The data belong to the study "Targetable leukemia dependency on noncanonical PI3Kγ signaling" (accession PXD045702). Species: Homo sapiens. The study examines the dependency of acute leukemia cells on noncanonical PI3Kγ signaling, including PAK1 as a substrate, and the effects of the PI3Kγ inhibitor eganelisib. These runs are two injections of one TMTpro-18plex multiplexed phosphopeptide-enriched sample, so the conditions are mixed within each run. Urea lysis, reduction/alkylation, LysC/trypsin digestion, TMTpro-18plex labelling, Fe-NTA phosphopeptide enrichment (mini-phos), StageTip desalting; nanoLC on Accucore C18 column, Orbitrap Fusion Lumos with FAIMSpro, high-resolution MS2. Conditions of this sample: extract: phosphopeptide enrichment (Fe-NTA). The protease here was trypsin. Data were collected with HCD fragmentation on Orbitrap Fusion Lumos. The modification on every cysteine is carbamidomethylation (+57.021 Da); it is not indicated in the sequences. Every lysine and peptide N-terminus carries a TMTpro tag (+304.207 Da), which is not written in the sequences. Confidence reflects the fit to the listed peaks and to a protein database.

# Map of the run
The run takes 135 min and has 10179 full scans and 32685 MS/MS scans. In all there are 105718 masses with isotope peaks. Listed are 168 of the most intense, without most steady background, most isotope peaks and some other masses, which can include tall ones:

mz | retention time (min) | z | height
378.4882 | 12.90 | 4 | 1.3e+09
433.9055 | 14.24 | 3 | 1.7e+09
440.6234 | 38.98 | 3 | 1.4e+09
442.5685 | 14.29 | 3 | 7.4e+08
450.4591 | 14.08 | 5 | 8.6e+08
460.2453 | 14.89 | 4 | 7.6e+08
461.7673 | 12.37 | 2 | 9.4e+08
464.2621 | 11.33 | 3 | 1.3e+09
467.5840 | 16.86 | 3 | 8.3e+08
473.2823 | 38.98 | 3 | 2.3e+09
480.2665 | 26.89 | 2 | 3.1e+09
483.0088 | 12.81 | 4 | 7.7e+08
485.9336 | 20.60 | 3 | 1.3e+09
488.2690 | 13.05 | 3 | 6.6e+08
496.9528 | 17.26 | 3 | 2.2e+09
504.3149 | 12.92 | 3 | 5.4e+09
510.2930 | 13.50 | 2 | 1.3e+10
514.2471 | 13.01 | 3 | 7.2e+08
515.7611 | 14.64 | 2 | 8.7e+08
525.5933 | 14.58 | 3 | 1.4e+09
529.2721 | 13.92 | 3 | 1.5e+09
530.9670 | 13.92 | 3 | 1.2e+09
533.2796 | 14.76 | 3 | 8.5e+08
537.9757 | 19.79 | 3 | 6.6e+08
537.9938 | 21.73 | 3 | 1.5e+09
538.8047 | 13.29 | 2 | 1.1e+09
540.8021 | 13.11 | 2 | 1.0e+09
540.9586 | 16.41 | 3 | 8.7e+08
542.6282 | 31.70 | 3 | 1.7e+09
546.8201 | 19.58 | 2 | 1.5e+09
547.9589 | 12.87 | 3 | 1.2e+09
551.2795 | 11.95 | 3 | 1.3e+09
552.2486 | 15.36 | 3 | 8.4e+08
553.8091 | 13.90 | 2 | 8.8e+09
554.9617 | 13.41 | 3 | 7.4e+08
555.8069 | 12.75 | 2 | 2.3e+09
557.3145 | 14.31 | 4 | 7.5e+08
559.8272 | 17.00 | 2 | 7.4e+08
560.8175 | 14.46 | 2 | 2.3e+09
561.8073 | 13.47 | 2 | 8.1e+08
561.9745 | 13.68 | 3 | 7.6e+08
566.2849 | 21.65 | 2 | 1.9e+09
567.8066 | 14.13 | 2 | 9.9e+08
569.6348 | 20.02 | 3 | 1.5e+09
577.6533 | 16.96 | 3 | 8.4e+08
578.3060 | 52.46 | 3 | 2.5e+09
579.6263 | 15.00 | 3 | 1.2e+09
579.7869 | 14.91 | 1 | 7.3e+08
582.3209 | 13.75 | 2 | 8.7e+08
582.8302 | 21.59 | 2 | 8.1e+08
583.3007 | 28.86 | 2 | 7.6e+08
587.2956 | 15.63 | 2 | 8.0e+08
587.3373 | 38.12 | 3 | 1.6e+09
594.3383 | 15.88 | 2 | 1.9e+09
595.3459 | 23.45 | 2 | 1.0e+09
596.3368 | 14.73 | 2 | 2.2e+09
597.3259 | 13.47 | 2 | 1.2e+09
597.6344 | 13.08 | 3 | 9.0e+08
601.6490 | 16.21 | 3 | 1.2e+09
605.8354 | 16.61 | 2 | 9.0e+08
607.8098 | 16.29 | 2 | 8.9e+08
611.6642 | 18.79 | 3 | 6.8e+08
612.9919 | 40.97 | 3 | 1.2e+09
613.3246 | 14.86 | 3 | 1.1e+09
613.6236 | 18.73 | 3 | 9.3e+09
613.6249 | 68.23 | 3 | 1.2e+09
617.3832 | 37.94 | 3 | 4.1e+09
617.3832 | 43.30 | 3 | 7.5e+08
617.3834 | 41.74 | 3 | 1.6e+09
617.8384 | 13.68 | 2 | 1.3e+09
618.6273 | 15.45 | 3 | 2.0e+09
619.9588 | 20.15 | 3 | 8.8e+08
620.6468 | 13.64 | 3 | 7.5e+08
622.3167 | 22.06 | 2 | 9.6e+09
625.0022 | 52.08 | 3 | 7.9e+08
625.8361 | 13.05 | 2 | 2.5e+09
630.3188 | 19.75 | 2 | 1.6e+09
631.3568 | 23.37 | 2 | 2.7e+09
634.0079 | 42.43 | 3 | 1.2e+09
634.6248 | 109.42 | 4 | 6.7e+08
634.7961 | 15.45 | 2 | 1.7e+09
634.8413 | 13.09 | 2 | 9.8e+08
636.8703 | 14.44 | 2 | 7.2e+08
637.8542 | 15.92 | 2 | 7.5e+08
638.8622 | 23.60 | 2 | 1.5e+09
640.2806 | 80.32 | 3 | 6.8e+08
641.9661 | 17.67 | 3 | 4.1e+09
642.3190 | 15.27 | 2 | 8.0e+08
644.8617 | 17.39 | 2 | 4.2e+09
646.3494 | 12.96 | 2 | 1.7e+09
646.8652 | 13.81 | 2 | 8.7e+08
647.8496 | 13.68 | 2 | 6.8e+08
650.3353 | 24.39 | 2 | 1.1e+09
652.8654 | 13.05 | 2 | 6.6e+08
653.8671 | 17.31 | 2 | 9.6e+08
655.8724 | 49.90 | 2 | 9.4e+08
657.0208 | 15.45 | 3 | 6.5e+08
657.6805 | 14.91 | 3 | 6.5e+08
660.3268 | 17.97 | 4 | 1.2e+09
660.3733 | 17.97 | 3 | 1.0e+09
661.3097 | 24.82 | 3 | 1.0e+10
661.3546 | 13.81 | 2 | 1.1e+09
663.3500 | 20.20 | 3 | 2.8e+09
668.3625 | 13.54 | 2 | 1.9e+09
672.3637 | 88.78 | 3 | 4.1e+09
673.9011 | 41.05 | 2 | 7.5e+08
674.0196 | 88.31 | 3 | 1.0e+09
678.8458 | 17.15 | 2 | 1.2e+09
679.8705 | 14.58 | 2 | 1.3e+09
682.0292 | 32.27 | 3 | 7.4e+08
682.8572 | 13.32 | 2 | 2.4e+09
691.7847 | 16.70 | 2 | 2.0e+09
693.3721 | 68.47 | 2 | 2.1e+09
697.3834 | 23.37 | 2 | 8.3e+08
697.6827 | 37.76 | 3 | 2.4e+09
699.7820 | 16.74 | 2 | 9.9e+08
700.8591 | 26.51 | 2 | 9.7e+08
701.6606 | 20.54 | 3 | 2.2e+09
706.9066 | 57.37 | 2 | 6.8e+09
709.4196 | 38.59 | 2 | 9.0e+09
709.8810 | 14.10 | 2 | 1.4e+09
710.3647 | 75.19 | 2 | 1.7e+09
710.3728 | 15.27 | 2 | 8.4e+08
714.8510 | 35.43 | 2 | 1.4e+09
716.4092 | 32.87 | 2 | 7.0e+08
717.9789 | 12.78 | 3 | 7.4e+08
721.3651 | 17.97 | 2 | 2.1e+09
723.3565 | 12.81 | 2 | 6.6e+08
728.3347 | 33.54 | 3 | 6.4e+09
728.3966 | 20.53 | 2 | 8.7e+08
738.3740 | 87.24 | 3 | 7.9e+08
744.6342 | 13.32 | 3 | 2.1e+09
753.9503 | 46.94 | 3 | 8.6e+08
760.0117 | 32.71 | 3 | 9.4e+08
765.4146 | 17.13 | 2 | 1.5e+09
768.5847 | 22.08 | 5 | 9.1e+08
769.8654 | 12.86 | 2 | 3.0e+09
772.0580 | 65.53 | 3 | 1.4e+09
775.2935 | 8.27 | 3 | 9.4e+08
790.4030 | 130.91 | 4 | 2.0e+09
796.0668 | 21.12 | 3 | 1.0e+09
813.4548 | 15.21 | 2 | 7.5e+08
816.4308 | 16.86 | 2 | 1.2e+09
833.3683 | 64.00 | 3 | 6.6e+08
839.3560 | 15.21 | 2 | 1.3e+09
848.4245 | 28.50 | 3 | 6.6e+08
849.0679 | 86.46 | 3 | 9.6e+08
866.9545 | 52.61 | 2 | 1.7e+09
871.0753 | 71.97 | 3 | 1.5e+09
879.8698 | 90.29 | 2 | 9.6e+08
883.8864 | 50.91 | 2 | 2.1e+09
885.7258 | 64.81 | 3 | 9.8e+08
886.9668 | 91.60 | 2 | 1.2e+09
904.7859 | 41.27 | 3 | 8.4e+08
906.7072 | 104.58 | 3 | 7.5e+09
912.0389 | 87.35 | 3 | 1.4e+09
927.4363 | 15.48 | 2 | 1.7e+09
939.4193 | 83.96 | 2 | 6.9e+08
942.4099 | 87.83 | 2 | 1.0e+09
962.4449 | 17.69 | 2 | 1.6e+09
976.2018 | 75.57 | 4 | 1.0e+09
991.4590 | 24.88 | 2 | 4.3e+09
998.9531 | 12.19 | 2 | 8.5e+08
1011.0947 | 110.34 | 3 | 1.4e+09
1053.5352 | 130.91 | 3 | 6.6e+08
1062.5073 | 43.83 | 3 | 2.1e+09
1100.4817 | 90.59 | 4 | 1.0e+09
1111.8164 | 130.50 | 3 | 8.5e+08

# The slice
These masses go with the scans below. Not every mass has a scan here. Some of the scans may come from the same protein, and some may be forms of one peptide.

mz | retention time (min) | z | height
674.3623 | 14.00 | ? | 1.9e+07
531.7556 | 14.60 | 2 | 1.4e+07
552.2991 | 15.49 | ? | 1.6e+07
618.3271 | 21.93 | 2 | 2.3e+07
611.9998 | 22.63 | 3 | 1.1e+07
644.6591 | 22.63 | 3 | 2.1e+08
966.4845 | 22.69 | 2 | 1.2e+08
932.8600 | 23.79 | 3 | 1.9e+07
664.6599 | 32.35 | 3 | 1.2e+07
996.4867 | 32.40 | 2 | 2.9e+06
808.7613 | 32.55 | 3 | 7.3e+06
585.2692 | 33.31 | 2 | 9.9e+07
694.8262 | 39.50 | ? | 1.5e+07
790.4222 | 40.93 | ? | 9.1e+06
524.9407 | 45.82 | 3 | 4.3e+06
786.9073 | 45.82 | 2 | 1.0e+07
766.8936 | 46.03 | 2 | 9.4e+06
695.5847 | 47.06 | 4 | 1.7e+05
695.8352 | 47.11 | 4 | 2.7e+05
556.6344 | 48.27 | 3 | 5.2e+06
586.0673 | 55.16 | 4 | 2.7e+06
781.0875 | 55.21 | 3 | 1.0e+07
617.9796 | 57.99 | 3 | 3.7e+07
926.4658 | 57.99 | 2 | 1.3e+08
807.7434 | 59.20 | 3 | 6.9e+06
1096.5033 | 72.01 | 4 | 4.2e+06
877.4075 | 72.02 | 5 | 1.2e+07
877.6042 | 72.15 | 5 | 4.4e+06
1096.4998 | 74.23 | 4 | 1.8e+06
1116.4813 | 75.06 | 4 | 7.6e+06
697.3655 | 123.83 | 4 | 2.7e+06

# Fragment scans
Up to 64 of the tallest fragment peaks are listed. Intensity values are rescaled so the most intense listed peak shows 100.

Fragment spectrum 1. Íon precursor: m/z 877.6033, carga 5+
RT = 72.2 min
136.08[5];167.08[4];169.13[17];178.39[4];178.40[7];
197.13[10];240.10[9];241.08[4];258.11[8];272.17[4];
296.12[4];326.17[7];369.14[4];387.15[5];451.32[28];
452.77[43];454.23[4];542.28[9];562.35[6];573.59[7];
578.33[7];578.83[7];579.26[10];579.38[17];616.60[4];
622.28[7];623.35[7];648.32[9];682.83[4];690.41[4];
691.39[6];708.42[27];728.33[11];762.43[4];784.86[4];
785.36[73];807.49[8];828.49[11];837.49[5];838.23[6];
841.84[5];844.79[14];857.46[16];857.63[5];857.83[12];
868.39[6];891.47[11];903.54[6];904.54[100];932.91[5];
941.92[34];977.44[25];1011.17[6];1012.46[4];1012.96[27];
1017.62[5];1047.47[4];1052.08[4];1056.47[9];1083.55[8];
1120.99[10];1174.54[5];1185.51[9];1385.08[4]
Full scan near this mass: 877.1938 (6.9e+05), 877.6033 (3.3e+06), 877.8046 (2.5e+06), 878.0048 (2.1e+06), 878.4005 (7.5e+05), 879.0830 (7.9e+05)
Labelled peaks: {"y1 +K": 451.32, "y2 +Q": 579.38, "y3 +E": 708.42, "y4 +V": 807.49, "y5 +P": 904.54, "y5++": 452.77, "y6 +I": 1017.62, "b3 +NGF": 623.35, "b5 +PH": 857.46, "b7 +PE": 1083.55, "b7++": 542.28, "b9++ +PD": 648.32, "b10++ +C": 728.33, "b11++ +N": 785.36, "b14++ +PSE": 941.92, "b15++ +A": 977.44, "b16++ +A": 1012.96, "b17++ +S": 1056.47, "b18++ +E": 1120.99, "b19++ +E": 1185.51, "y2-NH3": 562.35, "y3-H2O": 690.41, "y3-NH3": 691.39, "b13-H2O++": 868.39, "b14-H2O++": 932.91, "b17-H2O++": 1047.47, "b23-H3PO4++": 1385.08, "int PV-CO": 169.13, "int PV": 197.13, "int EQ-H2O": 240.10, "int EQ": 258.11, "int PVE": 326.17, "int EQE-H2O": 369.14, "int EQE": 387.15, "int PVEQ": 454.23}
Peptide matches:
1. NGFPHPEPDCNPSEAASEESNS[+79.9663]EIEQEIPVEQK at M+1 [50%]
2. NGFPHPEPDCNPSEAASEES[+79.9663]NSEIEQEIPVEQK at M+1 [45%]
Source protein: Nucleolar RNA helicase 2 (DDX21, Q9NR30)

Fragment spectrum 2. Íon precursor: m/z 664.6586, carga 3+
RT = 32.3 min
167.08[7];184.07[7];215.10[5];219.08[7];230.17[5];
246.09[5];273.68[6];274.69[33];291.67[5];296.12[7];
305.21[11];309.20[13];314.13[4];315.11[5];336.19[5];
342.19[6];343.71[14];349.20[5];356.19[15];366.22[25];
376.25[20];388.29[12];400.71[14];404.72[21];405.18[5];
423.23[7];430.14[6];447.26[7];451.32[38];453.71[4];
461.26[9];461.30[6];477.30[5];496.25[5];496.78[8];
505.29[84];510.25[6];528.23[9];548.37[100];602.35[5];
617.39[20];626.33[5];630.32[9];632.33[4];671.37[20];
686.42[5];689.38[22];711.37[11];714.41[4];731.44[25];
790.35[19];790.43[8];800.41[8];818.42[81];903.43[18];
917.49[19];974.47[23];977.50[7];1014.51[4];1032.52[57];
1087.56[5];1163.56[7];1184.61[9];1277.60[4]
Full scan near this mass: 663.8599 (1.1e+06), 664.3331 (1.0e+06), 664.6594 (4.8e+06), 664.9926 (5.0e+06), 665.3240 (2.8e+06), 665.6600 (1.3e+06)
Labelled peaks: {"y1 +K": 451.32, "y2 +P": 548.37, "y2++": 274.69, "b1 +A": 376.25, "b2 +E": 505.29, "b3 +P": 602.35, "b4 +S": 689.38, "b5 +E": 818.42, "b6 +V": 917.49, "b7 +D": 1032.52, "b8 +M": 1163.56, "b9 +N": 1277.60, "y3-H3PO4": 617.39, "y3-H3PO4++": 309.20, "y4-H3PO4": 731.44, "y4-H3PO4++": 366.22, "y6-H3PO4": 977.50, "b4-H2O": 671.37, "b5-H2O": 800.41, "b7-H2O": 1014.51, "a2": 477.30, "a5": 790.43, "int VD": 215.10, "int MN": 246.09, "int EPS-H2O": 296.12, "int EPS": 314.13, "int PSEVD": 528.23, "cleaved tag": 305.21}
Peptide matches:
1. AEPSEVDMNS[+79.9663]PK [99%]
Source protein: Nucleolar RNA helicase 2 (DDX21, Q9NR30)

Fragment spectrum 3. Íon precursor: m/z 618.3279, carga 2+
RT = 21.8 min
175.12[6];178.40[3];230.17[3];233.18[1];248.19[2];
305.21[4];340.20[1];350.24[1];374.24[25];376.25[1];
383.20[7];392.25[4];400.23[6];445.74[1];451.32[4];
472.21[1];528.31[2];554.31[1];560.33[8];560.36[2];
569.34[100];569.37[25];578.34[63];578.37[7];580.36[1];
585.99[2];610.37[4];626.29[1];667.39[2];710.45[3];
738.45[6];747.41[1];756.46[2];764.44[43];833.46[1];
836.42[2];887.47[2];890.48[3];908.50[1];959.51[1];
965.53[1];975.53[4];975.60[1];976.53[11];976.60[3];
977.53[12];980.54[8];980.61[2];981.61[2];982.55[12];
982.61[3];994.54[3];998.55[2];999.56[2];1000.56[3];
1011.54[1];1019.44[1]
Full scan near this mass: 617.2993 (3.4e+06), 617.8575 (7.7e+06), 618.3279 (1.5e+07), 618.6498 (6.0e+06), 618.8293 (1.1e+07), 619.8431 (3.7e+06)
Labelled peaks: {"y1 +R": 175.12, "y4 +PGA": 400.23, "y6 +PL": 610.37, "y7 +G": 667.39, "y8 +P": 764.44, "b1 +S[+79.9663]": 472.21, "b3 +PG": 626.29, "b5 +PL": 836.42, "y4-NH3": 383.20, "y8-NH3": 747.41, "b3-H3PO4": 528.31, "b5-H3PO4": 738.45, "p-H3PO4++": 569.34, "cleaved tag": 305.21}
Peptide matches:
1. S[+79.9663]PGPLPGAR [99%]
Source protein: Insulin gene enhancer protein ISL-2 (ISL2, Q96A47)

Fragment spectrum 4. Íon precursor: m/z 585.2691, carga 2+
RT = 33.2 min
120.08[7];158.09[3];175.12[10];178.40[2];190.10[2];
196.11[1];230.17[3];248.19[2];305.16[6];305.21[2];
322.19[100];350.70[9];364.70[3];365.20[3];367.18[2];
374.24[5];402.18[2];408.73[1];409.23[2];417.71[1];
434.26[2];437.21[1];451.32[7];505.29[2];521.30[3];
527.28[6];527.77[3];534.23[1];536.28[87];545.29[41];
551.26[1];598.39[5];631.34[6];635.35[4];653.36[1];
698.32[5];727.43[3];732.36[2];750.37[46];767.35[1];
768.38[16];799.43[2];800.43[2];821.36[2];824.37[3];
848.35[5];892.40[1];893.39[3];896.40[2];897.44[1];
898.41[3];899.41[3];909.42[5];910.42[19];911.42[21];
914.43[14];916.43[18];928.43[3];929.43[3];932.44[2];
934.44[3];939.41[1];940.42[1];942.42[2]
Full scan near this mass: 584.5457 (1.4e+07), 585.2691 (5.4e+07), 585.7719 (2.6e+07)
Labelled peaks: {"y1 +R": 175.12, "y2 +F": 322.19, "b1 +E": 434.26, "b5": 848.35, "y1-NH3": 158.09, "y2-NH3": 305.16, "p-H3PO4++": 536.28, "Imm-F": 120.08, "cleaved tag": 305.21}
Peptide matches:
1. EGY[+79.9663]GGFR [85%]
Source protein: Nucleolar RNA helicase 2 (DDX21, Q9NR30)

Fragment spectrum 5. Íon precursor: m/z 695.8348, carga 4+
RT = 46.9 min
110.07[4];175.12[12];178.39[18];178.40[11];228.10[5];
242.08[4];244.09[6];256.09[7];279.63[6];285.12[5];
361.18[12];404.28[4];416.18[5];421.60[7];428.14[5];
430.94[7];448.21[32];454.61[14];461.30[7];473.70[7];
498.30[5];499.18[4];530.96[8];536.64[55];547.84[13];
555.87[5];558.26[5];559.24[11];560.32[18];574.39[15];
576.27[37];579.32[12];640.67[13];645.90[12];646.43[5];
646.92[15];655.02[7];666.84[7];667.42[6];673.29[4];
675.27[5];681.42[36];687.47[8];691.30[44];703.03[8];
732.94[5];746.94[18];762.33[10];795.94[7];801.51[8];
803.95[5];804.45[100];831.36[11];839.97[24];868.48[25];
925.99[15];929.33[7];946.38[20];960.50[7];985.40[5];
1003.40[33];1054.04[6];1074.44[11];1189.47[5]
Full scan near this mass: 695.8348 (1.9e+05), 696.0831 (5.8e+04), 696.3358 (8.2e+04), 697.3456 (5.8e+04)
Labelled peaks: {"y1 +R": 175.12, "y3 +GE": 361.18, "y4 +S": 448.21, "y5 +Q": 576.27, "y6 +D": 691.30, "y7 +A": 762.33, "y8 +S[+79.9663]": 929.33, "b1 +V": 404.28, "b2 +G": 461.30, "b3 +L": 574.39, "b4 +L": 687.47, "b5 +N": 801.51, "b7++ +HR": 547.84, "b9++ +PV": 645.90, "b9+++": 430.94, "b10++ +A": 681.42, "b10+++": 454.61, "b11++ +M": 746.94, "b11+++": 498.30, "b12++ +D": 804.45, "b12+++": 536.64, "b13++ +A": 839.97, "b13+++": 560.32, "b14++ +G": 868.48, "b14+++": 579.32, "b15++ +D": 925.99, "y5-H2O": 558.26, "y5-NH3": 559.24, "y5-H2O++": 279.63, "y6-H2O": 673.29, "y8-H3PO4": 831.36, "y8-H3PO4++": 416.18, "y9-H3PO4": 946.38, "y9-H3PO4++": 473.70, "y10-H3PO4": 1003.40, "y11-H3PO4": 1074.44, "y12-H3PO4": 1189.47, "b12-NH3++": 795.94, "b16-H3PO4++": 960.50, "int DQ": 244.09, "Imm-H": 110.07}
Peptide matches:
1. VGLLNHRPVAMDAGDS[+79.9663]ADQSGER at M+1 [99%]
Source protein: Calcineurin-binding protein cabin-1 (CABIN1, Q9Y6J0)

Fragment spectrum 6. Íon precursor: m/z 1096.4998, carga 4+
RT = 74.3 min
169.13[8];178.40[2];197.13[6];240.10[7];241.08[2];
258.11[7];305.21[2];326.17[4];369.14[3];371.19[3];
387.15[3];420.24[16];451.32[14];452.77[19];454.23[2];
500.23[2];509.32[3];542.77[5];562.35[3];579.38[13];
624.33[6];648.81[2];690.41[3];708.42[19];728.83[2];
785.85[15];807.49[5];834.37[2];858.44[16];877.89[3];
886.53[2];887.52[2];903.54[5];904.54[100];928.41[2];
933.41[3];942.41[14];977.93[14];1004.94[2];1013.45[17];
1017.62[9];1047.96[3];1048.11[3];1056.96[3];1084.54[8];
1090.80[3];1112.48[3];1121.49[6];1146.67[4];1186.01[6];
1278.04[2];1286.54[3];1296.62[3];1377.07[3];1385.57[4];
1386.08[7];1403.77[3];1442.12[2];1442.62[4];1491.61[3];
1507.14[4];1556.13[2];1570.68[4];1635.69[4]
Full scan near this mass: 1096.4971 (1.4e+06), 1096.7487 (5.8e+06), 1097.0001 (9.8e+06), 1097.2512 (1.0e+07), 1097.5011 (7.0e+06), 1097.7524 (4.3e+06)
Labelled peaks: {"y1 +K": 451.32, "y2 +Q": 579.38, "y3 +E": 708.42, "y4 +V": 807.49, "y5 +P": 904.54, "y5++": 452.77, "y6 +I": 1017.62, "y6++": 509.32, "y7 +E": 1146.67, "y9 +EQ": 1403.77, "y2-NH3": 562.35, "y3-H2O": 690.41, "y5-H2O": 886.53, "y5-NH3": 887.52, "b14-NH3++": 933.41, "b17-NH3++": 1047.96, "b18-NH3++": 1112.48, "int PV-CO": 169.13, "int PV": 197.13, "int EQ-H2O": 240.10, "int EQ": 258.11, "int PVE": 326.17, "int EQE-H2O": 369.14, "int IEQ": 371.19, "int EQE": 387.15, "int PVEQ": 454.23, "int EIEQ": 500.23, "cleaved tag": 305.21}
Peptide matches:
1. NGFPHPEPDCNPSEAASEESNS[+79.9663]EIEQEIPVEQK [25%]
2. NGFPHPEPDCNPSEAASEES[+79.9663]NSEIEQEIPVEQK [25%]
3. NGFPHPEPDCNPSEAAS[+79.9663]EESNSEIEQEIPVEQK [25%]
4. NGFPHPEPDCNPS[+79.9663]EAASEESNSEIEQEIPVEQK [15%]
Source protein: Nucleolar RNA helicase 2 (DDX21, Q9NR30)

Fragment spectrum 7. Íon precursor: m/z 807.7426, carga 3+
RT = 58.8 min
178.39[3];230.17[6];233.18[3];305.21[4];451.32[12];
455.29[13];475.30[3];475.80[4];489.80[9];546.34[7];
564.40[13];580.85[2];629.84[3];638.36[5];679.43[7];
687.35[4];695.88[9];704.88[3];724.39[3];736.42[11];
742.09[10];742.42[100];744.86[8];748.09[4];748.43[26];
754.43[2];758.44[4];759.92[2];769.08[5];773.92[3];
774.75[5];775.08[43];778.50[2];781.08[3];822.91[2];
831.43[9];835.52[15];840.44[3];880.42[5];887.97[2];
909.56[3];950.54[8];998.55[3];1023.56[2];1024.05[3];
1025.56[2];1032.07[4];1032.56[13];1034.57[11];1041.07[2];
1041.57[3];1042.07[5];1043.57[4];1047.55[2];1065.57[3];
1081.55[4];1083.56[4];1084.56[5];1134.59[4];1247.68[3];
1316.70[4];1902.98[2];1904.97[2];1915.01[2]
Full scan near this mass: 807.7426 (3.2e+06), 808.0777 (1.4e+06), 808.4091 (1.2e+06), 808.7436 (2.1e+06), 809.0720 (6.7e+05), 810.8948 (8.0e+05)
Labelled peaks: {"y1 +K": 451.32, "y2 +L": 564.40, "y3 +D": 679.43, "y4 +V": 778.50, "y5 +G": 835.52, "y6 +D": 950.54, "y7 +D": 1065.57, "b3 +GKD": 909.56, "b3++": 455.29, "y7-H2O": 1047.55, "y8-H3PO4": 1134.59, "y9-H3PO4": 1247.68, "b4-H3PO4++": 489.80, "b5-H3PO4++": 546.34, "b6-H3PO4++": 629.84, "b7-H3PO4++": 687.35, "b8-H3PO4++": 744.86, "b10-H3PO4++": 822.91, "b11-H3PO4++": 880.42, "p-H3PO4+++": 775.08, "cleaved tag": 305.21}
Peptide matches:
1. GKDS[+79.9663]LS[+79.9663]DDGVDLK [99%]
Source protein: Tyrosine-protein kinase Lyn (LYN, P07948)

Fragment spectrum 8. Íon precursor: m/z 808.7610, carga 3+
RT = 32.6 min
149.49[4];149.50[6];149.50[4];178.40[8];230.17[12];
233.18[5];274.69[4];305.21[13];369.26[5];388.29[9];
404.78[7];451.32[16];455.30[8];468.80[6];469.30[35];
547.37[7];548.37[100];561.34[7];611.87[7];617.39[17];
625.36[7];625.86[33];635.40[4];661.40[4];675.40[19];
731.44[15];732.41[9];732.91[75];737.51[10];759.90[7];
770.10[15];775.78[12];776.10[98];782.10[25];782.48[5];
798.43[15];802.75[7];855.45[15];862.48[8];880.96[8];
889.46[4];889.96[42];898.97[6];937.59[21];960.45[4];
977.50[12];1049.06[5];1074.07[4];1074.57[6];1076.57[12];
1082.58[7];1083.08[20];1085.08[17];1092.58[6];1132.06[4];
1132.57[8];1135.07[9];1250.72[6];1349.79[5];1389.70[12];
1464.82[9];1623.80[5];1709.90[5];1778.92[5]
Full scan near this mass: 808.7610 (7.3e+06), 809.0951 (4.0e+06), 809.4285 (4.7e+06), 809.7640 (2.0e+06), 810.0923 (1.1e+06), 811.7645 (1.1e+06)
Compared with scan 2, this peptide measures about 432.31 Da heavier. Shared peaks include scan 2's y1, y2 and y2++. Shifted by that mass: scan 2's b2 to 937.59 (b3 here), b5 to 1250.72 (b6 here), b6 to 1349.79 (b7 here), b7 to 1464.82 (b8 here), b9 to 1709.90 (b10 here).
Labelled peaks: {"y1 +K": 451.32, "y2 +P": 548.37, "y2++": 274.69, "y5 +MNS[+79.9663]": 960.45, "b1 +K": 737.51, "b1++": 369.26, "b2++ +A": 404.78, "b3 +E": 937.59, "b3++": 469.30, "b5++ +PS": 561.34, "b6 +E": 1250.72, "b6++": 625.86, "b7 +V": 1349.79, "b7++": 675.40, "b8 +D": 1464.82, "b8++": 732.91, "b9++ +M": 798.43, "b10 +N": 1709.90, "b10++": 855.45, "y3-H3PO4": 617.39, "y4-H3PO4": 731.44, "y5-H3PO4": 862.48, "y6-H3PO4": 977.50, "y7-H3PO4": 1076.57, "y10-H3PO4": 1389.70, "b11-H3PO4": 1778.92, "b11-H3PO4++": 889.96, "p-H3PO4+++": 776.10, "p-H2O+++": 802.75, "cleaved tag": 305.21}
Peptide matches:
1. KAEPSEVDMNS[+79.9663]PK [99%]
Source protein: Nucleolar RNA helicase 2 (DDX21, Q9NR30)

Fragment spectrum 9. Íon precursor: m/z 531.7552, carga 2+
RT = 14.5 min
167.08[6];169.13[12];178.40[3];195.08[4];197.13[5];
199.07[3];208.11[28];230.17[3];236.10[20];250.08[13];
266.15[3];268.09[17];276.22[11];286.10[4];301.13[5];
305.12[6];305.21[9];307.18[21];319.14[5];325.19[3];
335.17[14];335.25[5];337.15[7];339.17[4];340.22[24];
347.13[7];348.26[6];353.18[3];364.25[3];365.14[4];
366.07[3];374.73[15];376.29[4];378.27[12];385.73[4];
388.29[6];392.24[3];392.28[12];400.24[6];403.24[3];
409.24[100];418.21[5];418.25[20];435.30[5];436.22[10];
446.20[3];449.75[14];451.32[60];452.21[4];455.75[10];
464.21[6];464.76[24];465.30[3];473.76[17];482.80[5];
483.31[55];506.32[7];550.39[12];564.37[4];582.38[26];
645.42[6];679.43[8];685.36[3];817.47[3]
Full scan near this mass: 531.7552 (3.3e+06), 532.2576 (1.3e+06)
Labelled peaks: no assignments
Peptide matches: unknown

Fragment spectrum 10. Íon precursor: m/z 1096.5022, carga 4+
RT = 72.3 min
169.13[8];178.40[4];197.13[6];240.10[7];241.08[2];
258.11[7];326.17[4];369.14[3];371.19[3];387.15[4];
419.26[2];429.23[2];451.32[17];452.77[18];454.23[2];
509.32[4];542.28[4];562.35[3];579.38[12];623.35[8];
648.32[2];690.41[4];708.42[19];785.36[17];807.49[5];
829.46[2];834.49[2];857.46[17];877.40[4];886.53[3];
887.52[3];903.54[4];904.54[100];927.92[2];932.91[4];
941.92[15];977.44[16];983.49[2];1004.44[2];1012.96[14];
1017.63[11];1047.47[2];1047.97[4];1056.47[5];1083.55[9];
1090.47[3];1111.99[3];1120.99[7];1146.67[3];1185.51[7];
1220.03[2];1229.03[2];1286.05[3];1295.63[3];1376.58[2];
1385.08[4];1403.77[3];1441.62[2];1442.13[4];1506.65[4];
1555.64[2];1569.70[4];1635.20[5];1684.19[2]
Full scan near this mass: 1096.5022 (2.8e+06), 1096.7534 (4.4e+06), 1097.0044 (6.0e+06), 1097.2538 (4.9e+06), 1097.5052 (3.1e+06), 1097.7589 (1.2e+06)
Labelled peaks: {"y1 +K": 451.32, "y2 +Q": 579.38, "y3 +E": 708.42, "y4 +V": 807.49, "y5 +P": 904.54, "y5++": 452.77, "y6 +I": 1017.63, "y6++": 509.32, "y7 +E": 1146.67, "y9 +EQ": 1403.77, "b1 +N": 419.26, "b3 +GF": 623.35, "b5 +PH": 857.46, "b5++": 429.23, "b7 +PE": 1083.55, "b7++": 542.28, "b9 +PD": 1295.63, "b9++": 648.32, "b11 +CN": 1569.70, "b11++": 785.36, "b13++ +PS": 877.40, "b14++ +E": 941.92, "b15++ +A": 977.44, "b16++ +A": 1012.96, "b17++ +S": 1056.47, "b18++ +E": 1120.99, "b19++ +E": 1185.51, "b20++ +S": 1229.03, "b21++ +N": 1286.05, "y2-NH3": 562.35, "y3-H2O": 690.41, "y5-H2O": 886.53, "y5-NH3": 887.52, "b14-H2O++": 932.91, "b16-NH3++": 1004.44, "b17-H2O++": 1047.47, "b18-H2O++": 1111.99, "b20-H2O++": 1220.03, "b23-H3PO4++": 1385.08, "b24-H3PO4++": 1441.62, "a5": 829.46, "int PV-CO": 169.13, "int PV": 197.13, "int EQ-H2O": 240.10, "int EQ": 258.11, "int PVE": 326.17, "int EQE-H2O": 369.14, "int IEQ": 371.19, "int EQE": 387.15, "int PVEQ": 454.23, "b17-H2O++ iso1": 1047.97, "b24-H3PO4++ iso1": 1442.13}
Peptide matches:
1. NGFPHPEPDCNPSEAASEESNS[+79.9663]EIEQEIPVEQK [80%]
2. NGFPHPEPDCNPSEAASEES[+79.9663]NSEIEQEIPVEQK [15%]
Source protein: Nucleolar RNA helicase 2 (DDX21, Q9NR30)

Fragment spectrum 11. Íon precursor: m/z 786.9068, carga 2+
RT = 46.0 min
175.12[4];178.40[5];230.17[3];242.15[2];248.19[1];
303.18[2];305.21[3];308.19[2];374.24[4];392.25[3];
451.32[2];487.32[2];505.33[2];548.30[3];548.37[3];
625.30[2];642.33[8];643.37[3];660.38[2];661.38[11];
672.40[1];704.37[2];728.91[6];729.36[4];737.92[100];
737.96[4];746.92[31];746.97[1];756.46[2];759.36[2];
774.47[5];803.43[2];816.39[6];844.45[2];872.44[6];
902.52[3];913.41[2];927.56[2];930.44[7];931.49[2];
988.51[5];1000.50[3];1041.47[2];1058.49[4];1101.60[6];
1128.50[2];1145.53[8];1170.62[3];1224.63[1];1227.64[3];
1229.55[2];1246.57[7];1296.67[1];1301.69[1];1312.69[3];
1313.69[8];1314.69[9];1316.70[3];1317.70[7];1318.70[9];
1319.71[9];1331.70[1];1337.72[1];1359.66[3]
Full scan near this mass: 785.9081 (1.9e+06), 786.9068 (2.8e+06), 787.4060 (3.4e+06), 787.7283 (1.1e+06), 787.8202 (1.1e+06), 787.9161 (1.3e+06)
Labelled peaks: {"y1 +R": 175.12, "y3 +GA": 303.18, "y8": 704.37, "y9 +V": 803.43, "y11 +GA": 931.49, "y12 +G": 988.51, "y13 +L": 1101.60, "b2-H3PO4": 487.32, "b5-H3PO4": 672.40, "p-H3PO4++": 737.92, "cleaved tag": 305.21}
Peptide matches:
1. S[+79.9663]LGGAVGSVASGAR [99%]
Source protein: E3 ubiquitin-protein ligase ZNRF2 (ZNRF2, Q8NHG8)

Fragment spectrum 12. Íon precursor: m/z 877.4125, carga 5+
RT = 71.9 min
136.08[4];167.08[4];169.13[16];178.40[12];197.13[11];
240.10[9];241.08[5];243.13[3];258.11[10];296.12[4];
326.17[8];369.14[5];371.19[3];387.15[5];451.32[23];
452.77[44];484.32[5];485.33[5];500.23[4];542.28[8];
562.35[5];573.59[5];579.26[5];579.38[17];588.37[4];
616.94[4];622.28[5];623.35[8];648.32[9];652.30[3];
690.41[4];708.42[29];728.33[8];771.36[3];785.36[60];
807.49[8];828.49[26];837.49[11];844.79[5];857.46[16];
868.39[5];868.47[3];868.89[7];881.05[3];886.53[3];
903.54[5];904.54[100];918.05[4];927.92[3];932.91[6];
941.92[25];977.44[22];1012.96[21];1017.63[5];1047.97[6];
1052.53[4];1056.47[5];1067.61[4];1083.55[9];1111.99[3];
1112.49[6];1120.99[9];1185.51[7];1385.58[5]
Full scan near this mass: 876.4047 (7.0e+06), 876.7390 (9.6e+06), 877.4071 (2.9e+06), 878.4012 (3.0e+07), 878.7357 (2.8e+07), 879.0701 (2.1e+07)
Labelled peaks: {"y1 +K": 451.32, "y2 +Q": 579.38, "y3 +E": 708.42, "y4 +V": 807.49, "y5 +P": 904.54, "y5++": 452.77, "y6 +I": 1017.63, "b3 +NGF": 623.35, "b5 +PH": 857.46, "b7 +PE": 1083.55, "b7++": 542.28, "b9++ +PD": 648.32, "b10++ +C": 728.33, "b11++ +N": 785.36, "b14++ +PSE": 941.92, "b15++ +A": 977.44, "b16++ +A": 1012.96, "b17++ +S": 1056.47, "b18++ +E": 1120.99, "b19++ +E": 1185.51, "y2-NH3": 562.35, "y3-H2O": 690.41, "y5-H2O": 886.53, "b13-H2O++": 868.39, "b14-H2O++": 932.91, "b17-NH3++": 1047.97, "b18-H2O++": 1111.99, "b18-NH3++": 1112.49, "int PV-CO": 169.13, "int PV": 197.13, "int EQ-H2O": 240.10, "int EI": 243.13, "int EQ": 258.11, "int PVE": 326.17, "int EQE-H2O": 369.14, "int IEQ": 371.19, "int EQE": 387.15, "int EIEQ": 500.23, "b13-H2O++ iso1": 868.89}
Peptide matches:
1. NGFPHPEPDCNPSEAASEESNS[+79.9663]EIEQEIPVEQK [50%]
2. NGFPHPEPDCNPSEAASEES[+79.9663]NSEIEQEIPVEQK [35%]
Source protein: Nucleolar RNA helicase 2 (DDX21, Q9NR30)

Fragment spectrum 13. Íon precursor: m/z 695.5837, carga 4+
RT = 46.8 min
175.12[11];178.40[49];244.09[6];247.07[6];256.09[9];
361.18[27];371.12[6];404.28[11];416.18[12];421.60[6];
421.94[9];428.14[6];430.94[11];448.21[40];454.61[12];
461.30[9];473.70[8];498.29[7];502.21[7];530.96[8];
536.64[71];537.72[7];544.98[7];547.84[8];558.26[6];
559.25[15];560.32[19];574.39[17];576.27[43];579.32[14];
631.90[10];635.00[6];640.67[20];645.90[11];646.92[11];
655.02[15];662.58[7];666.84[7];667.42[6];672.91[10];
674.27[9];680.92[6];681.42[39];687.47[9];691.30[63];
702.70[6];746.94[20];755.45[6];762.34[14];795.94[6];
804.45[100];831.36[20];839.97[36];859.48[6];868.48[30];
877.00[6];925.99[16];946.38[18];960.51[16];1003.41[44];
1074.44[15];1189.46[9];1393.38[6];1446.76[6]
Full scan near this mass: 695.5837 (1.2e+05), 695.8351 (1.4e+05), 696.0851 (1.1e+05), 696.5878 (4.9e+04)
Labelled peaks: {"y1 +R": 175.12, "y3 +GE": 361.18, "y4 +S": 448.21, "y5 +Q": 576.27, "y6 +D": 691.30, "y7 +A": 762.34, "b1 +V": 404.28, "b2 +G": 461.30, "b3 +L": 574.39, "b4 +L": 687.47, "b7++ +NHR": 547.84, "b9++ +PV": 645.90, "b9+++": 430.94, "b10++ +A": 681.42, "b10+++": 454.61, "b11++ +M": 746.94, "b11+++": 498.29, "b12++ +D": 804.45, "b12+++": 536.64, "b13++ +A": 839.97, "b13+++": 560.32, "b14++ +G": 868.48, "b14+++": 579.32, "b15++ +D": 925.99, "y5-H2O": 558.26, "y5-NH3": 559.25, "y6-NH3": 674.27, "y8-H3PO4": 831.36, "y8-H3PO4++": 416.18, "y9-H3PO4": 946.38, "y9-H3PO4++": 473.70, "y10-H3PO4": 1003.41, "y10-H3PO4++": 502.21, "y11-H3PO4": 1074.44, "y11-H3PO4++": 537.72, "y12-H3PO4": 1189.46, "b10-NH3++": 672.91, "b12-NH3++": 795.94, "b14-H2O++": 859.48, "b16-H3PO4++": 960.51, "int DQ": 244.09, "int MD": 247.07}
Peptide matches:
1. VGLLNHRPVAMDAGDS[+79.9663]ADQSGER [99%]
Source protein: Calcineurin-binding protein cabin-1 (CABIN1, Q9Y6J0)

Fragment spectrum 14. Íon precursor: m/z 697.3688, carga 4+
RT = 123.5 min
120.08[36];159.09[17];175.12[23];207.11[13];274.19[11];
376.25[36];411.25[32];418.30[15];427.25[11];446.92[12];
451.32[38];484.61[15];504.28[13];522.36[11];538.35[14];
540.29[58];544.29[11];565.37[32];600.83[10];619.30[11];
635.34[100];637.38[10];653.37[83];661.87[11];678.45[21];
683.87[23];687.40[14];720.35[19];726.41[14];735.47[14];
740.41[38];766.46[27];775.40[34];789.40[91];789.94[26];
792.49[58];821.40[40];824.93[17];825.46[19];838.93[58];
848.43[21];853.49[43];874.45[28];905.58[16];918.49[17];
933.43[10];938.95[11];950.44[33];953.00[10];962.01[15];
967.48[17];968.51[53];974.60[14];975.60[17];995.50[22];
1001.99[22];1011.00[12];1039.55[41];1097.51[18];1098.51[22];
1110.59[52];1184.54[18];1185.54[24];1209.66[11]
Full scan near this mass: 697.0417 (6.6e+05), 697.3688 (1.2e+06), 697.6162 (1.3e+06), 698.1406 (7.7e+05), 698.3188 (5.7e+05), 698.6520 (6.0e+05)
Labelled peaks: {"y1 +R": 175.12, "y2 +V": 274.19, "y3 +H": 411.25, "y4 +E": 540.29, "y5 +L": 653.37, "y6 +L": 766.46, "y7 +S": 853.49, "y7++": 427.25, "y8 +D": 968.51, "y9 +A": 1039.55, "y10 +A": 1110.59, "y11 +V": 1209.66, "y12++ +L": 661.87, "b1 +A": 376.25, "b4 +PVD": 687.40, "b7++ +EDR": 544.29, "b8++ +L": 600.83, "b11++ +S[+79.9663]PL": 789.40, "b12++ +V": 838.93, "b13++ +A": 874.45, "b15++ +AD": 967.48, "b16++ +S": 1011.00, "b9-H3PO4++": 635.34, "b10-H3PO4++": 683.87, "b11-H3PO4++": 740.41, "b12-H3PO4++": 789.94, "b13-H3PO4++": 825.46, "b15-H3PO4++": 918.49, "b16-H3PO4++": 962.01, "b16-H2O++": 1001.99}
Peptide matches:
1. APVDEDRLS[+79.9663]PLVAADSLLEHVR [99%]
Source protein: Transcription factor E2F1 (E2F1, Q01094)

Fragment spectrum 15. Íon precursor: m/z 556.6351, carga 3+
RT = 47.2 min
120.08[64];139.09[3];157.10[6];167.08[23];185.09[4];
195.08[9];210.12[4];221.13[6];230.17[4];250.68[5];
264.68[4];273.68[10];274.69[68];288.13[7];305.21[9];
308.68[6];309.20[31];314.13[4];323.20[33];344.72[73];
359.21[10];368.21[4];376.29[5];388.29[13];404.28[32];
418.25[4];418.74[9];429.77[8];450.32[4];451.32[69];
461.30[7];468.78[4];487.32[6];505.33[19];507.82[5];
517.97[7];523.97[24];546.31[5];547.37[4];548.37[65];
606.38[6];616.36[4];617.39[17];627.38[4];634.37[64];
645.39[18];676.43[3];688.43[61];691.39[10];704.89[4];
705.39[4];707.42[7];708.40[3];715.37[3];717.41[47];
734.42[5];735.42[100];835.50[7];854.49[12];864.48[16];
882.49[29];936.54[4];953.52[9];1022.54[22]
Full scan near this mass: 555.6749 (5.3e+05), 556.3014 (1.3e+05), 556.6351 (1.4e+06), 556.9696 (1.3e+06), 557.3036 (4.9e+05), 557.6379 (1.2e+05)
Labelled peaks: {"y1 +K": 451.32, "y2 +P": 548.37, "y2++": 274.69, "y3 +S[+79.9663]": 715.37, "b1 +V": 404.28, "b2 +T": 505.33, "b3 +E": 634.37, "b4 +T": 735.42, "b5 +F": 882.49, "b6 +A": 953.52, "y3-H3PO4": 617.39, "y3-H3PO4++": 309.20, "y4-H3PO4": 688.43, "y4-H3PO4++": 344.72, "y5-H3PO4": 835.50, "y5-H3PO4++": 418.25, "y6-H3PO4": 936.54, "y6-H3PO4++": 468.78, "b2-H2O": 487.32, "b3-H2O": 616.36, "b4-H2O": 717.41, "b5-H2O": 864.48, "b7-H3PO4": 1022.54, "a1": 376.29, "a3": 606.38, "a4": 707.42, "a5": 854.49, "p-H3PO4+++": 523.97, "Imm-F": 120.08, "cleaved tag": 305.21}
Peptide matches:
1. VTETFAS[+79.9663]PK [99%]
Source protein: G-protein coupled receptor 171 (GPR171, O14626)

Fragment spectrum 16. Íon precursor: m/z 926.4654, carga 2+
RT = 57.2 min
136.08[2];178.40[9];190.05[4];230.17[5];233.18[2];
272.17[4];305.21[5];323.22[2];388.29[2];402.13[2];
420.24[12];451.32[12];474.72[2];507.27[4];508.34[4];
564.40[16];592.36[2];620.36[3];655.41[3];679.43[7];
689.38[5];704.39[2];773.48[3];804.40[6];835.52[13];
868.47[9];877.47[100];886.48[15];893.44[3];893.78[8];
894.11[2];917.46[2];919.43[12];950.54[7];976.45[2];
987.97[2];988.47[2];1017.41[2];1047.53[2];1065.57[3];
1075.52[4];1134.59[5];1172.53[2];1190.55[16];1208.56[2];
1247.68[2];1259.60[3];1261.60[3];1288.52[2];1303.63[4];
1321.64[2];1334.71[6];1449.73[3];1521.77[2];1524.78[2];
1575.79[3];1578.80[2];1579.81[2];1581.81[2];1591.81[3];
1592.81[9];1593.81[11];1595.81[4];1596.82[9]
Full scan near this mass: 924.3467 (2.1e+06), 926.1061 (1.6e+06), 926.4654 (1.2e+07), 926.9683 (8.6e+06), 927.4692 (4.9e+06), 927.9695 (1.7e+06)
Compared with scan 7, this peptide measures about 569.29 Da lighter. The peaks in common include that scan's y1, y2, y3, y5, y6 and y7.
Labelled peaks: {"y1 +K": 451.32, "y2 +L": 564.40, "y3 +D": 679.43, "y5 +GV": 835.52, "y6 +D": 950.54, "y7 +D": 1065.57, "b1 +D": 420.24, "b2 +S": 507.27, "b3 +L": 620.36, "b6 +S[+79.9663]DD": 1017.41, "b9 +GVD": 1288.52, "y8-H3PO4": 1134.59, "y9-H3PO4": 1247.68, "y10-H3PO4": 1334.71, "b4-H3PO4": 689.38, "b5-H3PO4": 804.40, "b6-H3PO4": 919.43, "b7-H3PO4": 976.45, "b8-H3PO4": 1075.52, "b9-H3PO4": 1190.55, "b10-H3PO4": 1303.63, "a3": 592.36, "p-H3PO4++": 877.47, "p-H2O++": 917.46, "cleaved tag": 305.21}
Peptide matches:
1. DSLS[+79.9663]DDGVDLK [99%]
Source protein: Tyrosine-protein kinase Lyn (LYN, P07948)

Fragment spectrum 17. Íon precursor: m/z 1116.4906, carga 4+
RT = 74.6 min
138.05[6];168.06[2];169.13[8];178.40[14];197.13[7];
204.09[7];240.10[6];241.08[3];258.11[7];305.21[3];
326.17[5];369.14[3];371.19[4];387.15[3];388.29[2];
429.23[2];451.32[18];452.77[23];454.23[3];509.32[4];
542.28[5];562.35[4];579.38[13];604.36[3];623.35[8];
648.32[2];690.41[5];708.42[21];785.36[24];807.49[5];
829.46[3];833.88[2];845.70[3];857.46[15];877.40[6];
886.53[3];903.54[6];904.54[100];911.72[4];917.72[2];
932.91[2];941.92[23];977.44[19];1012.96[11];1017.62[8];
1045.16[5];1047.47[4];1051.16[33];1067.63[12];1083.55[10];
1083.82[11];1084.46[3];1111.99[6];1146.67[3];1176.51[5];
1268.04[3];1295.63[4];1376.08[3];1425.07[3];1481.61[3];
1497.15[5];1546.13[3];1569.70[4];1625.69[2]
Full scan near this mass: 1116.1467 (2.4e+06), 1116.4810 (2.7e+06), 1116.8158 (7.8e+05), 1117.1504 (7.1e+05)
Labelled peaks: {"y1 +K": 451.32, "y2 +Q": 579.38, "y3 +E": 708.42, "y4 +V": 807.49, "y5 +P": 904.54, "y5++": 452.77, "y6 +I": 1017.62, "y6++": 509.32, "y7 +E": 1146.67, "b3 +NGF": 623.35, "b5 +PH": 857.46, "b5++": 429.23, "b7 +PE": 1083.55, "b7++": 542.28, "b9 +PD": 1295.63, "b9++": 648.32, "b11 +CN": 1569.70, "b11++": 785.36, "b12++ +P": 833.88, "b13++ +S": 877.40, "b14++ +E": 941.92, "b15++ +A": 977.44, "b16++ +A": 1012.96, "y2-NH3": 562.35, "y3-H2O": 690.41, "y5-H2O": 886.53, "b14-H2O++": 932.91, "b17-H3PO4++": 1047.47, "b19-H3PO4++": 1176.51, "b23-H3PO4++": 1425.07, "b24-H3PO4++": 1481.61, "b25-H3PO4++": 1546.13, "a5": 829.46, "p-H2O++++": 1111.99, "int PV-CO": 169.13, "int PV": 197.13, "int EQ-H2O": 240.10, "int EQ": 258.11, "int PVE": 326.17, "int EQE-H2O": 369.14, "int IEQ": 371.19, "int EQE": 387.15, "int PVEQ": 454.23, "cleaved tag": 305.21}
Peptide matches:
1. NGFPHPEPDCNPSEAAS[+79.9663]EESNS[+79.9663]EIEQEIPVEQK [50%]
2. NGFPHPEPDCNPSEAAS[+79.9663]EES[+79.9663]NSEIEQEIPVEQK [45%]
Source protein: Nucleolar RNA helicase 2 (DDX21, Q9NR30)

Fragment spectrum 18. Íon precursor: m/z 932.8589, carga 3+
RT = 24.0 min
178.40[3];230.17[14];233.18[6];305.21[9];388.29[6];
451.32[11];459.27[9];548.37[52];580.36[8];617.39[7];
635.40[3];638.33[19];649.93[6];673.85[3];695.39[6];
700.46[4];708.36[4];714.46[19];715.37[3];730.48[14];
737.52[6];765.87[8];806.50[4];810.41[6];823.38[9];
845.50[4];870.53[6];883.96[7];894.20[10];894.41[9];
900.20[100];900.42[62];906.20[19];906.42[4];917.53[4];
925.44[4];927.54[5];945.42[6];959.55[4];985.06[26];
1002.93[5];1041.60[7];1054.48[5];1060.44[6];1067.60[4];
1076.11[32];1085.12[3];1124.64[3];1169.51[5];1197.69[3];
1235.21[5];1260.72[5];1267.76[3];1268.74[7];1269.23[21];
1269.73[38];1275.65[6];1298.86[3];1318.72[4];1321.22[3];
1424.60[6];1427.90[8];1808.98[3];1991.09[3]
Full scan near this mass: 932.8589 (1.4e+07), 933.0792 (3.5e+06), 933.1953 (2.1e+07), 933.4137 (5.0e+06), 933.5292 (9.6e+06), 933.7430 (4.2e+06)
Labelled peaks: {"y1 +K": 451.32, "y2 +P": 548.37, "y3 +S[+79.9663]": 715.37, "b1 +K": 737.52, "b3 +KE": 1298.86, "b3++": 649.93, "b4 +E": 1427.90, "b4++": 714.46, "b6++ +PS": 806.50, "b7++ +Q": 870.53, "b8++ +N": 927.54, "b9++ +D": 985.06, "b10++ +I": 1041.60, "y3-H3PO4": 617.39, "y4-H3PO4": 730.48, "y5-H3PO4": 845.50, "y6-H3PO4": 959.55, "b11-H3PO4++": 1076.11, "b12-H3PO4++": 1124.64, "p-H3PO4+++": 900.20, "cleaved tag": 305.21}
Peptide matches:
1. KKEEPSQNDIS[+79.9663]PK [99%]
Source protein: Nucleolar RNA helicase 2 (DDX21, Q9NR30)

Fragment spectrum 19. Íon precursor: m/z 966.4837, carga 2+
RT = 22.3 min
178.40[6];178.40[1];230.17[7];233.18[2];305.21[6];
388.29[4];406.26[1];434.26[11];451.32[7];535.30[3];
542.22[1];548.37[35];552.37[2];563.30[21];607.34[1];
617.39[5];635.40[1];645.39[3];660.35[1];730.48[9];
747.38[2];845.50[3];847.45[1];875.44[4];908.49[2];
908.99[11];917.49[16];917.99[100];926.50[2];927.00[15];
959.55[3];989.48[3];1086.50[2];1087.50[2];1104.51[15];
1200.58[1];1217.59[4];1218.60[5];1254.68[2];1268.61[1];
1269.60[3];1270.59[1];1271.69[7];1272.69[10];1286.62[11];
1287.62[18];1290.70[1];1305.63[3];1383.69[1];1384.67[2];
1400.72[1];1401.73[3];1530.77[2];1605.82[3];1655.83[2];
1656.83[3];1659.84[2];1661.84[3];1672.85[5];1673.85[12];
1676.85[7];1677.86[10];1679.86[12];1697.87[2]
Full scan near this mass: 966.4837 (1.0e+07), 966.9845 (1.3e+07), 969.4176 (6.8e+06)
Compared with scan 18, the neutral mass is about 864.60 Da lighter. The peaks in common include that scan's y1 and y2. Moved by the same mass: scan 18's b3 to 434.26 (b1 here), b4 to 563.30 (b2 here).
Labelled peaks: {"y1 +K": 451.32, "y2 +P": 548.37, "b1 +E": 434.26, "b2 +E": 563.30, "b3 +P": 660.35, "b4 +S": 747.38, "b5 +Q": 875.44, "b6 +N": 989.48, "b7 +D": 1104.51, "b8 +I": 1217.59, "y3-H3PO4": 617.39, "y4-H3PO4": 730.48, "y5-H3PO4": 845.50, "y6-H3PO4": 959.55, "y9-H3PO4": 1271.69, "y10-H3PO4": 1400.72, "b7-H2O": 1086.50, "b8-NH3": 1200.58, "b9-H3PO4": 1286.62, "a1": 406.26, "a2": 535.30, "a5": 847.45, "p-H3PO4++": 917.49, "int PSQND": 542.22, "cleaved tag": 305.21, "b7-H2O iso1": 1087.50, "b8 iso1": 1218.60, "y9-H3PO4 iso1": 1272.69}
Peptide matches:
1. EEPSQNDIS[+79.9663]PK [99%]
Source protein: Nucleolar RNA helicase 2 (DDX21, Q9NR30)

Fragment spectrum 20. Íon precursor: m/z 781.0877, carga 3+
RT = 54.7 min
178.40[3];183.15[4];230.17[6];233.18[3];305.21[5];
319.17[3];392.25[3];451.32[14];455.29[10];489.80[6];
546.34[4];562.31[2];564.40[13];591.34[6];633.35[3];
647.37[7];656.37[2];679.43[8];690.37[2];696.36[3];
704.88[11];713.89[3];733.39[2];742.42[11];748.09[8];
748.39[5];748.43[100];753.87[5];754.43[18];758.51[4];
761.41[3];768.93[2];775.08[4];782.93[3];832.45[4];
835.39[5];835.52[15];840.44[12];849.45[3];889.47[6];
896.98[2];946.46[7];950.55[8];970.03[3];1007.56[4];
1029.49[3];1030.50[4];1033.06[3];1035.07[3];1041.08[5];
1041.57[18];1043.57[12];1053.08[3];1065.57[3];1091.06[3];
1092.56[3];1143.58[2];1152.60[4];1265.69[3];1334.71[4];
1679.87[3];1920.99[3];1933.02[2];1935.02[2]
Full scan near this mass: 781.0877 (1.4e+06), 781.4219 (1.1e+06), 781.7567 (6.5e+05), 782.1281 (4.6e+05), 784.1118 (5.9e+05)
Against scan 7, the neutral mass is about 79.96 Da lighter. Shared peaks include that scan's b3++, y1, y2, y3, y5, y6 and y7.
Labelled peaks: {"y1 +K": 451.32, "y2 +L": 564.40, "y3 +D": 679.43, "y5 +GV": 835.52, "y6 +D": 950.55, "y7 +D": 1065.57, "y8 +S": 1152.60, "y9 +L": 1265.69, "y9++": 633.35, "b3++ +GKD": 455.29, "b7++": 696.36, "b8++ +D": 753.87, "y10-H3PO4": 1334.71, "b4-H3PO4++": 489.80, "b5-H3PO4++": 546.34, "b7-H3PO4++": 647.37, "b8-H3PO4++": 704.88, "b9-H3PO4++": 733.39, "b10-H3PO4++": 782.93, "b11-H3PO4": 1679.87, "b11-H3PO4++": 840.44, "b12-H3PO4++": 896.98, "p-H3PO4+++": 748.43, "p-H2O+++": 775.08, "cleaved tag": 305.21}
Peptide matches:
1. GKDS[+79.9663]LSDDGVDLK [99%]
Source protein: Tyrosine-protein kinase Lyn (LYN, P07948)

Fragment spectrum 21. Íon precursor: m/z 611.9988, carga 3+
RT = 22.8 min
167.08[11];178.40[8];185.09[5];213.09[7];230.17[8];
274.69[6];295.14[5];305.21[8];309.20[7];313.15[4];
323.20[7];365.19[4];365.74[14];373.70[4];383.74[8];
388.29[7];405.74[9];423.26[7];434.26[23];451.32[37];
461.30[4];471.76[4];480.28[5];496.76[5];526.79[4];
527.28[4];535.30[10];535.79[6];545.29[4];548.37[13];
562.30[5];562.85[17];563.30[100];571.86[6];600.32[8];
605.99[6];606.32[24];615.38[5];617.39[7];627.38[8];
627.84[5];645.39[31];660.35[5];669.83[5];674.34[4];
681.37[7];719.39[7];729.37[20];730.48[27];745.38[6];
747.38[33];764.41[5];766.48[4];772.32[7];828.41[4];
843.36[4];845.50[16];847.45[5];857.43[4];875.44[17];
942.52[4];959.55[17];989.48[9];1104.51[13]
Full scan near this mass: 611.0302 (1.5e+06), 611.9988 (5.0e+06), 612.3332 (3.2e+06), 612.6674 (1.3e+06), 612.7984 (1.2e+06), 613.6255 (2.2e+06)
Against scan 19, the neutral mass is about 97.98 Da lighter. Shared peaks include that scan's b2, b3, b4, b5, b6, b7, y1 and y2.
Labelled peaks: {"y1 +K": 451.32, "y2 +P": 548.37, "y2++": 274.69, "y3 +S[-18.0106]": 617.39, "y3++": 309.20, "y4 +I": 730.48, "y4++": 365.74, "y5 +D": 845.50, "y5++": 423.26, "y6 +N": 959.55, "y6++": 480.28, "b1 +E": 434.26, "b2 +E": 563.30, "b3 +P": 660.35, "b4 +S": 747.38, "b5 +Q": 875.44, "b6 +N": 989.48, "b7 +D": 1104.51, "y6-NH3": 942.52, "y6-NH3++": 471.76, "y7-NH3++": 535.79, "y9-NH3++": 627.84, "b2-H2O": 545.29, "b4-H2O": 729.37, "b5-H2O": 857.43, "a2": 535.30, "a4": 719.39, "a5": 847.45, "p-H2O+++": 605.99, "p-NH3+++": 606.32, "int S[-18.0106]P": 167.08, "int PS": 185.09, "int PSQ-H2O": 295.14, "int PSQ": 313.15, "cleaved tag": 305.21}
Peptide matches:
1. EEPSQNDIS[-18.0106]PK [90%]
Source protein: Nucleolar RNA helicase 2 (DDX21, Q9NR30)

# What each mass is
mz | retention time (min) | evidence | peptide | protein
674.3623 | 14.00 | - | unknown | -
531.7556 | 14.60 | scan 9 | unknown | -
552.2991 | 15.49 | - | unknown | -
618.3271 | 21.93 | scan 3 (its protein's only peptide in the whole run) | S[+79.9663]PGPLPGAR | ISL2 (rests on one peptide)
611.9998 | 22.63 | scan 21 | EEPSQNDIS[-18.0106]PK | DDX21
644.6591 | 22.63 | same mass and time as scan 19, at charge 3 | EEPSQNDIS[+79.9663]PK | DDX21
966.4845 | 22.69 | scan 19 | EEPSQNDIS[+79.9663]PK | DDX21
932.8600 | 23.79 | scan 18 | KKEEPSQNDIS[+79.9663]PK | DDX21
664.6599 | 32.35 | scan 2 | AEPSEVDMNS[+79.9663]PK | DDX21
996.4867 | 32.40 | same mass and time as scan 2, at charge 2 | AEPSEVDMNS[+79.9663]PK | DDX21
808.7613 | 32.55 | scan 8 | KAEPSEVDMNS[+79.9663]PK | DDX21
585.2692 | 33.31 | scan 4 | EGY[+79.9663]GGFR | DDX21
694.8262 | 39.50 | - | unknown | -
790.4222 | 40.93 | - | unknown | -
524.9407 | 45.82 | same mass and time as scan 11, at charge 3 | S[+79.9663]LGGAVGSVASGAR | ZNRF2
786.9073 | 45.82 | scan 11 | S[+79.9663]LGGAVGSVASGAR | ZNRF2
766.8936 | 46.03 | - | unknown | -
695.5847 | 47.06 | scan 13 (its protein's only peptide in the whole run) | VGLLNHRPVAMDAGDS[+79.9663]ADQSGER | CABIN1 (rests on one peptide)
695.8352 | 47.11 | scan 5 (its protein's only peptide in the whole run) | VGLLNHRPVAMDAGDS[+79.9663]ADQSGER at M+1 | CABIN1 (rests on one peptide)
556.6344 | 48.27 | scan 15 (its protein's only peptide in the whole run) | VTETFAS[+79.9663]PK | GPR171 (rests on one peptide)
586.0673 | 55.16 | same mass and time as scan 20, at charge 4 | GKDS[+79.9663]LSDDGVDLK | LYN
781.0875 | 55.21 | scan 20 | GKDS[+79.9663]LSDDGVDLK | LYN
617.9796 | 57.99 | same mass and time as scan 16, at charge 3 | DSLS[+79.9663]DDGVDLK | LYN
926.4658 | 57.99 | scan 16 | DSLS[+79.9663]DDGVDLK | LYN
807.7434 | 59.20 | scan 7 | GKDS[+79.9663]LS[+79.9663]DDGVDLK | LYN
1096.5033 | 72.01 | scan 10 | NGFPHPEPDCNPSEAASEESNS[+79.9663]EIEQEIPVEQK (site uncertain) | DDX21
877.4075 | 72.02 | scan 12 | NGFPHPEPDCNPSEAASEESNS[+79.9663]EIEQEIPVEQK (site uncertain) | DDX21
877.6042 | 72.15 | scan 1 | NGFPHPEPDCNPSEAASEESNS[+79.9663]EIEQEIPVEQK at M+1 (site uncertain) | DDX21
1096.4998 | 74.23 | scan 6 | NGFPHPEPDCNPSEAASEESNS[+79.9663]EIEQEIPVEQK (site uncertain) | DDX21
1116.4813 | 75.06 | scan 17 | NGFPHPEPDCNPSEAAS[+79.9663]EESNS[+79.9663]EIEQEIPVEQK (site uncertain) | DDX21
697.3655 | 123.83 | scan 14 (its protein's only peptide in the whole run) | APVDEDRLS[+79.9663]PLVAADSLLEHVR | E2F1 (rests on one peptide)

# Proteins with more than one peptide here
- Scans 1, 2, 4, 6, 8, 10, 12, 17, 18, 19 and 21: 6 peptides of Nucleolar RNA helicase 2 (DDX21, Q9NR30). These scans cover residues 61-73, 79-91, 152-184 and 719-725 of its 783 residues.
- Scans 7, 16 and 20: 2 peptides of Tyrosine-protein kinase Lyn (LYN, P07948). These scans cover residues 8-20 of its 512 residues.